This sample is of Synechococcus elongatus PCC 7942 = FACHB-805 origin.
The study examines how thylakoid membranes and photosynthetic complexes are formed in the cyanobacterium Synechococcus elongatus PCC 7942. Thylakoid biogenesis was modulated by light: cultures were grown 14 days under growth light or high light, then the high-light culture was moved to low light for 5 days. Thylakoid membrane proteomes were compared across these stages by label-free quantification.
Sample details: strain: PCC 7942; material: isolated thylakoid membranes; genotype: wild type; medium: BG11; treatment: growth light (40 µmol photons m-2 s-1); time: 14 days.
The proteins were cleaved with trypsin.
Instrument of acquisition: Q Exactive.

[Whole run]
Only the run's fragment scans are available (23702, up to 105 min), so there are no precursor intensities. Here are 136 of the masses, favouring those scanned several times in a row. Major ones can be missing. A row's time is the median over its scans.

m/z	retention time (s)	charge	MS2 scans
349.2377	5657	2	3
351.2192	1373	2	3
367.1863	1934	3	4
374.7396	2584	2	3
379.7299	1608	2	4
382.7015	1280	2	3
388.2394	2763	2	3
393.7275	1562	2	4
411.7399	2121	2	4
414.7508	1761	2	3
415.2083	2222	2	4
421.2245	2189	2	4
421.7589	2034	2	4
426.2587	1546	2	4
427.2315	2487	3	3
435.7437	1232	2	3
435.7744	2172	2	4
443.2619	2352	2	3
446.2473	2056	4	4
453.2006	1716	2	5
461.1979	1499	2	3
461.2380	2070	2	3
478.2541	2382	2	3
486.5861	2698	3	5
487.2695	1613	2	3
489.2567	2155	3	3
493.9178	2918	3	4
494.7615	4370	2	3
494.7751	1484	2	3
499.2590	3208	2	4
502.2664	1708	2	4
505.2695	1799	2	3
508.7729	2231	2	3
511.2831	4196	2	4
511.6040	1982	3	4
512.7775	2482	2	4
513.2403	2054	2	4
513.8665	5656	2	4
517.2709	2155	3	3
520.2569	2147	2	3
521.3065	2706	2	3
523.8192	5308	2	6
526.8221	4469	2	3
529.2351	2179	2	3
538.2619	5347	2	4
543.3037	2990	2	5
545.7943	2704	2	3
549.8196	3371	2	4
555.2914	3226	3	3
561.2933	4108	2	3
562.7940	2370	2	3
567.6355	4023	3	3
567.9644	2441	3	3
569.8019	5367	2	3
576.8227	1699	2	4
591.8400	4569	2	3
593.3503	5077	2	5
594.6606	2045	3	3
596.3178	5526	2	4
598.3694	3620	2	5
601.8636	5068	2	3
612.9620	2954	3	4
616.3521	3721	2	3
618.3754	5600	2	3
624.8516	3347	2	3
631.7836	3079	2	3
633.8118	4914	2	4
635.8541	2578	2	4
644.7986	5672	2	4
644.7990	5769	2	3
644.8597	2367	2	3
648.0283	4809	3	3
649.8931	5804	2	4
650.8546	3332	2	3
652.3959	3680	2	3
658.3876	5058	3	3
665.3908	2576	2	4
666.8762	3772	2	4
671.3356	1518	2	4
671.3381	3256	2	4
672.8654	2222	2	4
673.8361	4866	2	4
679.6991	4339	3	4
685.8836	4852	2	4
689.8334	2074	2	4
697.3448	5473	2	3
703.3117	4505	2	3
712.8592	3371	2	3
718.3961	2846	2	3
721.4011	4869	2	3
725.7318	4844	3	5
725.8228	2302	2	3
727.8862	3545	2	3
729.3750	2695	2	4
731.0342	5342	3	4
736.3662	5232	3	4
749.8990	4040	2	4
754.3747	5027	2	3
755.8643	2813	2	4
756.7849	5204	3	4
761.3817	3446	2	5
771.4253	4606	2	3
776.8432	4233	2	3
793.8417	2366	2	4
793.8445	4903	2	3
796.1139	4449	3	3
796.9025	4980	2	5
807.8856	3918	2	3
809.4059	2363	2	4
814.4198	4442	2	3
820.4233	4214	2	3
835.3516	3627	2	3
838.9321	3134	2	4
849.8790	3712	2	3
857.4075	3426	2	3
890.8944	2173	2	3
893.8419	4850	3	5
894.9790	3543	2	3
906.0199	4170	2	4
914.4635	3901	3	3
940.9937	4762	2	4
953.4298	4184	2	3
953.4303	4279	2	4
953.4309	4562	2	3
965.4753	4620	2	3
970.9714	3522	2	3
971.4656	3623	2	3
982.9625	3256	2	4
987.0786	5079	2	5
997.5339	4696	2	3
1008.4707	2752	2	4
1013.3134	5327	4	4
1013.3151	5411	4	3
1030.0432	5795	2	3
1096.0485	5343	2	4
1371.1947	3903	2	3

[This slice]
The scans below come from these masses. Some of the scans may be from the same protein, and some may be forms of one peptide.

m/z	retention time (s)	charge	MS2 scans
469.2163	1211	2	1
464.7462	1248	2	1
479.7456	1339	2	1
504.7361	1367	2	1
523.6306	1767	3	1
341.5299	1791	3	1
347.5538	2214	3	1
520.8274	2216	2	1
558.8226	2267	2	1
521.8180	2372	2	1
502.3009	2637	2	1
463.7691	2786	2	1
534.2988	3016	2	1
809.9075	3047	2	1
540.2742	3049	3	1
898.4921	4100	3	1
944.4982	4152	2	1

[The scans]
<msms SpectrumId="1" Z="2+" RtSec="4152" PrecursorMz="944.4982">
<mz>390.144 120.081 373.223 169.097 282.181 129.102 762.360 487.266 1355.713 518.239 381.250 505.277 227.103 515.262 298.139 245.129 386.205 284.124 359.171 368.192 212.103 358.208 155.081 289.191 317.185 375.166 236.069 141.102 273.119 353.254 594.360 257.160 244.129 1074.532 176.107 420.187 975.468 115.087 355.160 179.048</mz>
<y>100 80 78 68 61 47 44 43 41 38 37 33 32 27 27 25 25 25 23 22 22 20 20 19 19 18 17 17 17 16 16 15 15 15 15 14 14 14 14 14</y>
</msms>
First choice: FTGGGLPAIVVNPFKPGGC[+57.0215]
Certainty: 99%
Protein: Zn-dependent hydrolase (Synpcc7942_0399, Q31R88)
Assigned peaks:
179.048 → y1+
236.069 → y2+
390.144 → y4+
518.239 → y5+
762.360 → y7+
975.468 → y9+
1074.532 → y10+
1355.713 → y13+
420.187 → b5+
515.262 → b6-H2O+
212.103 → int PGG
273.119 → int TGGG
282.181 → int LPA
359.171 → int NPF
373.223 → int PFK
381.250 → int PAIV
487.266 → int NPFK
594.360 → int PAIVVN
120.081 → Imm-F

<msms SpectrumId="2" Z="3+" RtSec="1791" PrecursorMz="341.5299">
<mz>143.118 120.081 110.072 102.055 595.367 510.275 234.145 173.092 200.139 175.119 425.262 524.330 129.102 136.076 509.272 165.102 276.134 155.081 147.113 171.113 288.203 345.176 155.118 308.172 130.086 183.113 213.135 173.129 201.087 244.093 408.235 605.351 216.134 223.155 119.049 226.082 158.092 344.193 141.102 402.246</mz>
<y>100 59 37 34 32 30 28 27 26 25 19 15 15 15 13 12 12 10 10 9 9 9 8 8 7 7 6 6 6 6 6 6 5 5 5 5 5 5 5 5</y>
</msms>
First choice: AENIAVHIR
Certainty: 99%
Protein: 6-carboxy-5,6,7,8-tetrahydropterin synthase (SEF0045, Q8KPQ0)
Assigned peaks:
175.119 → y1+
288.203 → y2+
425.262 → y3+
213.135 → y3++
524.330 → y4+
595.367 → y5+
201.087 → b2+
158.092 → y1-NH3+
408.235 → y3-NH3+
173.092 → a2+
308.172 → int AVH
102.055 → Imm-E
110.072 → Imm-H

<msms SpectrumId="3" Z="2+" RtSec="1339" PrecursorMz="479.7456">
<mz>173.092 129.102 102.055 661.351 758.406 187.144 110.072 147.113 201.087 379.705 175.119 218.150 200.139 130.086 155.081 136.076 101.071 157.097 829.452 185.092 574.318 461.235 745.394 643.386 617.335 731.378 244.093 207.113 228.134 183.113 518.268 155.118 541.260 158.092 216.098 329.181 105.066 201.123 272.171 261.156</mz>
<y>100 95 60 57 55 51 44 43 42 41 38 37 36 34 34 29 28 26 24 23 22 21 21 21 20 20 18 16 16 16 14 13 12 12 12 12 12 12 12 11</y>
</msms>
First choice: AEPSINEAK
Certainty: 98%
Protein: DUF2214 domain-containing protein (Synpcc7942_1658, Q31MN1)
Assigned peaks:
147.113 → y1+
218.150 → y2+
461.235 → y4+
574.318 → y5+
661.351 → y6+
758.406 → y7+
379.705 → y7++
201.087 → b2+
129.102 → y1-H2O+
130.086 → y1-NH3+
200.139 → y2-H2O+
201.123 → y2-NH3+
329.181 → y3-H2O+
173.092 → a2+
541.260 → int PSINE
102.055 → Imm-E

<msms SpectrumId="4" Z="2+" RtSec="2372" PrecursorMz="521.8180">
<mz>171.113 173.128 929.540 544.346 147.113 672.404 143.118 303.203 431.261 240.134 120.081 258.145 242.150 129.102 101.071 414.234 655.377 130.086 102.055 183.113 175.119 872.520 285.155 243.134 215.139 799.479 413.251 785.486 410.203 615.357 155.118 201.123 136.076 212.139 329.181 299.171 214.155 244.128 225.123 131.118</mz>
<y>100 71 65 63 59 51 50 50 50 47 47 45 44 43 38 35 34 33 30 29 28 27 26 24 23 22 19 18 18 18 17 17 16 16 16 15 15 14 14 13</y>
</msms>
First choice: LGSLQIQGVK
Certainty: 99%
Protein: Zn-dependent hydrolase (Synpcc7942_0399, Q31R88)
Assigned peaks:
147.113 → y1+
303.203 → y3+
431.261 → y4+
544.346 → y5+
672.404 → y6+
785.486 → y7+
872.520 → y8+
929.540 → y9+
171.113 → b2+
258.145 → b3+
129.102 → y1-H2O+
130.086 → y1-NH3+
413.251 → y4-H2O+
414.234 → y4-NH3+
655.377 → y6-NH3+
240.134 → b3-H2O+
143.118 → a2+
173.128 → int SL-CO
183.113 → int SL-H2O
201.123 → int SL
214.155 → int LQ-CO
242.150 → int LQ
285.155 → int QGV
299.171 → int IQG
329.181 → int SLQ
101.071 → Imm-Q

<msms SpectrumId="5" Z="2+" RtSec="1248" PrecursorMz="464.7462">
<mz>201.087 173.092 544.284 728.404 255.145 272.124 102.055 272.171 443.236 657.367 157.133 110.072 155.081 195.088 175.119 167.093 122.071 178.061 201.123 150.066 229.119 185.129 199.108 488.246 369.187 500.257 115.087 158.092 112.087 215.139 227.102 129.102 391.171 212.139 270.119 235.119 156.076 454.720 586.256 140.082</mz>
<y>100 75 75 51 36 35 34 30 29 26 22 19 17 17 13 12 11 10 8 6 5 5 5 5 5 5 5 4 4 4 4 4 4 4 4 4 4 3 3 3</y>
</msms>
First choice: AEAITGNPR
Certainty: 99%
Protein: Zn-dependent hydrolase (Synpcc7942_0399, Q31R88)
Assigned peaks:
175.119 → y1+
272.171 → y2+
443.236 → y4+
544.284 → y5+
657.367 → y6+
728.404 → y7+
201.087 → b2+
272.124 → b3+
158.092 → y1-NH3+
255.145 → y2-NH3+
369.187 → y3-NH3+
173.092 → a2+
157.133 → int AI-CO
185.129 → int AI
215.139 → int IT
102.055 → Imm-E
112.087 → Imm-R-NH3

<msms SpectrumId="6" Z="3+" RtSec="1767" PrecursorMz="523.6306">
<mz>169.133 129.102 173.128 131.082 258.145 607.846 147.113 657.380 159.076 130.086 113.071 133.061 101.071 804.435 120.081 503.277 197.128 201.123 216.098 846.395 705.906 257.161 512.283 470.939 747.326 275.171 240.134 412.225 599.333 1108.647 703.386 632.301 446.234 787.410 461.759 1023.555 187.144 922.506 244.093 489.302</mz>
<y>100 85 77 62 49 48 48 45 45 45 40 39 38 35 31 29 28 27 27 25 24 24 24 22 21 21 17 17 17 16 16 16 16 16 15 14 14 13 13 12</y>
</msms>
First choice: GTPVQRPGSTVTLQK
Certainty: 90%
Protein: Zn-dependent hydrolase (Synpcc7942_0399, Q31R88)
Assigned peaks:
147.113 → y1+
275.171 → y2+
489.302 → y4+
607.846 → y11++
657.380 → y12++
705.906 → y13++
470.939 → y13+++
159.076 → b2+
129.102 → y1-H2O+
130.086 → y1-NH3+
257.161 → y2-H2O+
258.145 → y2-NH3+
599.333 → y11-NH3++
131.082 → a2+
101.071 → Imm-Q

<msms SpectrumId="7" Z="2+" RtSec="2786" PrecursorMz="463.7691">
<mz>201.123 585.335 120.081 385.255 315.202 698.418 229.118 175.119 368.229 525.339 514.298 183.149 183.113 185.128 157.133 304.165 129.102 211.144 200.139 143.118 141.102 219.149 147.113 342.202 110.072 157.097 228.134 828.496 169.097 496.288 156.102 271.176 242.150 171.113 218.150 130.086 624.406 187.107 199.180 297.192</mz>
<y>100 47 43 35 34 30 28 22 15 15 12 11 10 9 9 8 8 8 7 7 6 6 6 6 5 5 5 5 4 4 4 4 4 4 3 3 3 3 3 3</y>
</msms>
First choice: DLLAEPIR
Certainty: 99%
Protein: 6-carboxy-5,6,7,8-tetrahydropterin synthase (SEF0045, Q8KPQ0)
Assigned peaks:
175.119 → y1+
385.255 → y3+
514.298 → y4+
585.335 → y5+
698.418 → y6+
229.118 → b2+
342.202 → b3+
271.176 → y2-NH3+
368.229 → y3-NH3+
496.288 → y4-H2O+
201.123 → a2+
157.133 → int LA-CO
183.149 → int PI-CO
185.128 → int LA
211.144 → int PI

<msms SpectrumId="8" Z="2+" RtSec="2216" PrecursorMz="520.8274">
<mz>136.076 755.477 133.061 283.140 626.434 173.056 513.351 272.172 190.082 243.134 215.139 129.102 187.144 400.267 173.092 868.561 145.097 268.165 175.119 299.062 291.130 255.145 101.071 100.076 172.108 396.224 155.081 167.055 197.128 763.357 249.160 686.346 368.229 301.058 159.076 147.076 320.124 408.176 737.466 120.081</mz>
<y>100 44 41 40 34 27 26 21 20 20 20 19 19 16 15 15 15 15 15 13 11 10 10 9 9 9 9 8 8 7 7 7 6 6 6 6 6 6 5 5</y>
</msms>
First choice: ATIELLKPR
Certainty: 99%
Protein: Zn-dependent hydrolase (Synpcc7942_0399, Q31R88)
Assigned peaks:
175.119 → y1+
272.172 → y2+
400.267 → y3+
513.351 → y4+
626.434 → y5+
755.477 → y6+
868.561 → y7+
173.092 → b2+
255.145 → y2-NH3+
737.466 → y6-H2O+
155.081 → b2-H2O+
268.165 → b3-H2O+
145.097 → a2+

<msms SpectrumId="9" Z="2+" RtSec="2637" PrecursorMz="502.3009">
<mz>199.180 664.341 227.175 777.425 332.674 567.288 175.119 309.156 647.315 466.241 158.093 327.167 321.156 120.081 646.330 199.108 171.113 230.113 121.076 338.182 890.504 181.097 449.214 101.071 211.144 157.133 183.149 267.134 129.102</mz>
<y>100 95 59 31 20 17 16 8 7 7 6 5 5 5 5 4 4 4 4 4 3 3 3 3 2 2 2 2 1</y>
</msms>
First choice: LIIPTQYR
Certainty: 99%
Protein: Zn-dependent hydrolase (Synpcc7942_0399, Q31R88)
Assigned peaks:
175.119 → y1+
338.182 → y2+
466.241 → y3+
567.288 → y4+
664.341 → y5+
332.674 → y5++
777.425 → y6+
890.504 → y7+
227.175 → b2+
158.093 → y1-NH3+
321.156 → y2-NH3+
449.214 → y3-NH3+
646.330 → y5-H2O+
647.315 → y5-NH3+
199.180 → a2+
171.113 → int PT-CO
181.097 → int PT-H2O
183.149 → int IP-CO
199.108 → int PT
211.144 → int IP
230.113 → int TQ
309.156 → int PTQ-H2O
327.167 → int PTQ
101.071 → Imm-Q

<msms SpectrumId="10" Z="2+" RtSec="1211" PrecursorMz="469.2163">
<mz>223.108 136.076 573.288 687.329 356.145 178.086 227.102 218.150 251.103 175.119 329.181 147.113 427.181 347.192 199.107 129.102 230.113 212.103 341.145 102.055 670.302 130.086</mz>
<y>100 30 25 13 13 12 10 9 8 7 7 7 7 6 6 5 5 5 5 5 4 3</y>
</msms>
First choice: SYNPEEAK
Certainty: 99%
Protein: Zn-dependent hydrolase (Synpcc7942_0399, Q31R88)
Assigned peaks:
147.113 → y1+
218.150 → y2+
347.192 → y3+
573.288 → y5+
687.329 → y6+
251.103 → b2+
129.102 → y1-H2O+
130.086 → y1-NH3+
329.181 → y3-H2O+
670.302 → y6-NH3+
223.108 → a2+
199.107 → int PE-CO
212.103 → int NP
227.102 → int PE
341.145 → int NPE
356.145 → int PEE
427.181 → int PEEA
102.055 → Imm-E
136.076 → Imm-Y

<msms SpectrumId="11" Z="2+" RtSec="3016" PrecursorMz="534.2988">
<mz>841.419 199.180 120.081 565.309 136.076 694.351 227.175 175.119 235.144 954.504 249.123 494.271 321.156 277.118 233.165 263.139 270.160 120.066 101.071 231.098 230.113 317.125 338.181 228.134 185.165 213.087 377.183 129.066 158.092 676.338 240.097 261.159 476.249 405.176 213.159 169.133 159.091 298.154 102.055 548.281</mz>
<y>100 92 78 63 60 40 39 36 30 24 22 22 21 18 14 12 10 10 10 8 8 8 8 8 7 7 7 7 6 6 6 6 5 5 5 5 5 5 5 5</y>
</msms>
First choice: ILFEAGVYR
Certainty: 99%
Protein: Zn-dependent hydrolase (Synpcc7942_0399, Q31R88)
Assigned peaks:
175.119 → y1+
338.181 → y2+
494.271 → y4+
565.309 → y5+
694.351 → y6+
841.419 → y7+
954.504 → y8+
227.175 → b2+
158.092 → y1-NH3+
321.156 → y2-NH3+
548.281 → y5-NH3+
676.338 → y6-H2O+
199.180 → a2+
101.071 → int AG-CO
129.066 → int AG
228.134 → int AGV
233.165 → int LF-CO
235.144 → int VY-CO
249.123 → int FE-CO
261.159 → int LF
263.139 → int VY
277.118 → int FE
405.176 → int FEAG
102.055 → Imm-E
120.081 → Imm-F
136.076 → Imm-Y

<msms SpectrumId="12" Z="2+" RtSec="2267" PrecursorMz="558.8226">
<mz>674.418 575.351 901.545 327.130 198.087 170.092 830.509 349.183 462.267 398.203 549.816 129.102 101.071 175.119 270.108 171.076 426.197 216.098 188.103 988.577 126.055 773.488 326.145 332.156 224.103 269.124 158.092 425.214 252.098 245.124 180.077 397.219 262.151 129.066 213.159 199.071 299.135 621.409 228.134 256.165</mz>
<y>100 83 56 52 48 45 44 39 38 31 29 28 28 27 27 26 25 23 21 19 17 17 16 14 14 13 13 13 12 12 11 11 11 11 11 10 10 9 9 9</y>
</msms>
First choice: QSAGVVLISSR
Certainty: 99%
Protein: Zn-dependent hydrolase (Synpcc7942_0399, Q31R88)
Assigned peaks:
175.119 → y1+
262.151 → y2+
349.183 → y3+
462.267 → y4+
575.351 → y5+
674.418 → y6+
773.488 → y7+
830.509 → y8+
901.545 → y9+
988.577 → y10+
216.098 → b2+
158.092 → y1-NH3+
245.124 → y2-NH3+
332.156 → y3-NH3+
198.087 → b2-H2O+
199.071 → b2-NH3+
269.124 → b3-H2O+
270.108 → b3-NH3+
326.145 → b4-H2O+
327.130 → b4-NH3+
425.214 → b5-H2O+
426.197 → b5-NH3+
101.071 → a1+
188.103 → a2+
549.816 → precursor-H2O++
129.066 → int AG
213.159 → int VL
228.134 → int AGV
256.165 → int GVV

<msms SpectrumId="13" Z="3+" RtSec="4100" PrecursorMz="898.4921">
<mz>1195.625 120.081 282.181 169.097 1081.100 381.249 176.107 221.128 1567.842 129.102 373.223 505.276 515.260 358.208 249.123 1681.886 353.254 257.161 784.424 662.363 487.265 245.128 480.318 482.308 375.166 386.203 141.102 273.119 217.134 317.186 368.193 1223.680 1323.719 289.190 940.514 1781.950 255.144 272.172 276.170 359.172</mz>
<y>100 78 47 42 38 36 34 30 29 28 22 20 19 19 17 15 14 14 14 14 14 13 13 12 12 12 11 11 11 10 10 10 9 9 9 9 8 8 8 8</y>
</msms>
Compared with scan 1, the neutral mass is about 805.47 Da heavier. Shifted by that mass: scan 1's y4+ to 1195.625 (y12+ here), y5+ to 1323.719 (y13+ here), y7+ to 1567.842 (y15+ here).
First choice: FTGGGLPAIVVNPFKPGGC[+57.0215]TAGLPLPR
Certainty: 90%
Protein: Zn-dependent hydrolase (Synpcc7942_0399, Q31R88)
Assigned peaks:
272.172 → y2+
482.308 → y4+
1195.625 → y12+
1323.719 → y13+
662.363 → y13++
1567.842 → y15+
784.424 → y15++
1681.886 → y16+
940.514 → y18++
1081.100 → y21++
249.123 → b2+
1223.680 → b13+
255.144 → y2-NH3+
515.260 → b6-H2O+
221.128 → a2+
141.102 → int PA-CO
169.097 → int PA
217.134 → int PF-CO
245.128 → int PF
273.119 → int TGGG
276.170 → int FK
282.181 → int LPA
359.172 → int NPF
373.223 → int PFK
381.249 → int PAIV
480.318 → int PAIVV
487.265 → int NPFK
120.081 → Imm-F

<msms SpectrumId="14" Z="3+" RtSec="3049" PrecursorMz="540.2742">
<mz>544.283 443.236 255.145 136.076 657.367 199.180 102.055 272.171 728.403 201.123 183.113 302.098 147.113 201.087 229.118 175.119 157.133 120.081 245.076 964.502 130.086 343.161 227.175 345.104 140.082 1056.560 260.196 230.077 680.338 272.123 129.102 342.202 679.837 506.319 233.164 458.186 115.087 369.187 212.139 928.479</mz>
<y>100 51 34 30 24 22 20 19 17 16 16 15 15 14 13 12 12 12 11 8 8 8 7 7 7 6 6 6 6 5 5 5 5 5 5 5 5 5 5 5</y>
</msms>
Relative to scan 5, this peptide measures about 690.32 Da heavier. Shared peaks include scan 5's y1+, y2+, y4+, y5+, y6+ and y7+.
First choice: LLDEGYAEAITGNPR
Certainty: 99%
Protein: Zn-dependent hydrolase (Synpcc7942_0399, Q31R88)
Assigned peaks:
175.119 → y1+
272.171 → y2+
443.236 → y4+
544.283 → y5+
657.367 → y6+
728.403 → y7+
928.479 → y9+
227.175 → b2+
342.202 → b3+
255.145 → y2-NH3+
369.187 → y3-NH3+
199.180 → a2+
201.087 → int AE
201.123 → int LD-CO
229.118 → int LD
245.076 → int DE
272.123 → int AEA
302.098 → int DEG
102.055 → Imm-E
136.076 → Imm-Y

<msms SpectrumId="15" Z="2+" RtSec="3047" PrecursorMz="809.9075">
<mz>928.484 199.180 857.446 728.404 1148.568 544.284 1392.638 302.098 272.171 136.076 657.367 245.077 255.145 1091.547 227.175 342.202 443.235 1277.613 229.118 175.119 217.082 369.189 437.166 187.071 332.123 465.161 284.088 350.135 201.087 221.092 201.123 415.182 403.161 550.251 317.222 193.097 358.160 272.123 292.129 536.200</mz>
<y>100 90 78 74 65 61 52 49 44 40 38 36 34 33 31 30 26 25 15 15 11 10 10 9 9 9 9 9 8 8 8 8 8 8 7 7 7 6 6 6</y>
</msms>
Same neutral mass as scan 14, at another charge and at about the same time. The peaks in common include scan 14's b3+, y1+, y2+, y4+, y5+, y6+, y7+ and y9+.
First choice: LLDEGYAEAITGNPR
Certainty: 99%
Protein: Zn-dependent hydrolase (Synpcc7942_0399, Q31R88)
Assigned peaks:
175.119 → y1+
272.171 → y2+
443.235 → y4+
544.284 → y5+
657.367 → y6+
728.404 → y7+
857.446 → y8+
928.484 → y9+
1091.547 → y10+
1148.568 → y11+
1277.613 → y12+
1392.638 → y13+
227.175 → b2+
342.202 → b3+
255.145 → y2-NH3+
369.189 → y3-NH3+
199.180 → a2+
187.071 → int EG
193.097 → int GY-CO
201.087 → int AE
201.123 → int LD-CO
217.082 → int DE-CO
221.092 → int GY
229.118 → int LD
245.077 → int DE
272.123 → int AEA
284.088 → int DEG-H2O
292.129 → int GYA
302.098 → int DEG
332.123 → int EGY-H2O
350.135 → int EGY
358.160 → int LDE
415.182 → int LDEG
465.161 → int DEGY
136.076 → Imm-Y

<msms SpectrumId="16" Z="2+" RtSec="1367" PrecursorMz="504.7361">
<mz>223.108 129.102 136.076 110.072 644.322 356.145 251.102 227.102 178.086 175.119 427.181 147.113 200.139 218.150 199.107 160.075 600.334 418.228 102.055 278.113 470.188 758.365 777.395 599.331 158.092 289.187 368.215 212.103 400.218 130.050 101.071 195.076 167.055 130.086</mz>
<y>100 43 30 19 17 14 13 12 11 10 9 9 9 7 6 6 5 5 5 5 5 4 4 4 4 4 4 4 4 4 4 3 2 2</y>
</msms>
Against scan 10, the neutral mass is about 71.04 Da heavier. Recurring here: scan 10's b2+. Moved by the same mass: scan 10's y1+ to 218.150 (y2+ here), y2+ to 289.187 (y3+ here), y3+ to 418.228 (y4+ here), y5+ to 644.322 (y6+ here), y6+ to 758.365 (y7+ here).
First choice: SYNPEEAKA
Certainty: 99%
Protein: Zn-dependent hydrolase (Synpcc7942_0399, Q31R88)
Assigned peaks:
218.150 → y2+
289.187 → y3+
418.228 → y4+
644.322 → y6+
758.365 → y7+
251.102 → b2+
200.139 → y2-H2O+
400.218 → y4-H2O+
223.108 → a2+
199.107 → int PE-CO
212.103 → int NP
227.102 → int PE
278.113 → int YN
356.145 → int PEE
427.181 → int PEEA
470.188 → int NPEE
102.055 → Imm-E
136.076 → Imm-Y

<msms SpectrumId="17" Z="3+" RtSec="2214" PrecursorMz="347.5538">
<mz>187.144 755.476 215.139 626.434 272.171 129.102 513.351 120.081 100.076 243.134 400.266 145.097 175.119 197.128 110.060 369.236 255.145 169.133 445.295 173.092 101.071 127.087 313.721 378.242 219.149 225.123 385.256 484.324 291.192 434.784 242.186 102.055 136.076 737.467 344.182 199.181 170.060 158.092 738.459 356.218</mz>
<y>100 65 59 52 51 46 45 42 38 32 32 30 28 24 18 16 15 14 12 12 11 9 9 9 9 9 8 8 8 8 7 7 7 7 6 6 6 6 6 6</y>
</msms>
The same neutral mass as scan 8, at another charge and at about the same time. Shared peaks include scan 8's b2+, y1+, y2+, y3+, y4+, y5+ and y6+.
First choice: ATIELLKPR
Certainty: 99%
Protein: Zn-dependent hydrolase (Synpcc7942_0399, Q31R88)
Assigned peaks:
175.119 → y1+
272.171 → y2+
400.266 → y3+
513.351 → y4+
626.434 → y5+
313.721 → y5++
755.476 → y6+
378.242 → y6++
434.784 → y7++
173.092 → b2+
158.092 → y1-NH3+
255.145 → y2-NH3+
737.467 → y6-H2O+
369.236 → y6-H2O++
145.097 → a2+
187.144 → int TI-CO
197.128 → int TI-H2O
215.139 → int TI
225.123 → int IE-H2O
242.186 → int LK
243.134 → int IE
344.182 → int TIE
356.218 → int IEL
102.055 → Imm-E

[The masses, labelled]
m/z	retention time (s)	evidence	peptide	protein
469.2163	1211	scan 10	SYNPEEAK	Zn-dependent hydrolase (Q31R88)
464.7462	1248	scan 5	AEAITGNPR	Zn-dependent hydrolase (Q31R88)
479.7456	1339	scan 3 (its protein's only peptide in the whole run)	AEPSINEAK	DUF2214 domain-containing protein (Q31MN1) (rests on one peptide)
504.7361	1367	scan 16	SYNPEEAKA	Zn-dependent hydrolase (Q31R88)
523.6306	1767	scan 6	GTPVQRPGSTVTLQK	Zn-dependent hydrolase (Q31R88)
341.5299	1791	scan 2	AENIAVHIR	6-carboxy-5,6,7,8-tetrahydropterin synthase (Q8KPQ0)
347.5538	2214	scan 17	ATIELLKPR	Zn-dependent hydrolase (Q31R88)
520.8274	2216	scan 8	ATIELLKPR	Zn-dependent hydrolase (Q31R88)
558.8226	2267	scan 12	QSAGVVLISSR	Zn-dependent hydrolase (Q31R88)
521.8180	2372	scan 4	LGSLQIQGVK	Zn-dependent hydrolase (Q31R88)
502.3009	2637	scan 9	LIIPTQYR	Zn-dependent hydrolase (Q31R88)
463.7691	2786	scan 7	DLLAEPIR	6-carboxy-5,6,7,8-tetrahydropterin synthase (Q8KPQ0)
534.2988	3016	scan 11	ILFEAGVYR	Zn-dependent hydrolase (Q31R88)
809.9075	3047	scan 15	LLDEGYAEAITGNPR	Zn-dependent hydrolase (Q31R88)
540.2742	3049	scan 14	LLDEGYAEAITGNPR	Zn-dependent hydrolase (Q31R88)
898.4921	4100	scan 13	FTGGGLPAIVVNPFKPGGC[+57.0215]TAGLPLPR	Zn-dependent hydrolase (Q31R88)
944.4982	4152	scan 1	FTGGGLPAIVVNPFKPGGC[+57.0215]	Zn-dependent hydrolase (Q31R88)

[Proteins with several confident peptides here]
- Scans 1, 4, 5, 6, 8, 9, 10, 11, 12, 13, 14, 15, 16 and 17: 12 peptides of Zn-dependent hydrolase (Synpcc7942_0399, Q31R88). These scans cover residues 45-116, 176-200 and 223-237 of its 250 residues.
- Scans 2 and 7: 2 peptides of 6-carboxy-5,6,7,8-tetrahydropterin synthase (SEF0045, Q8KPQ0). These scans cover residues 244-260 of its 300 residues.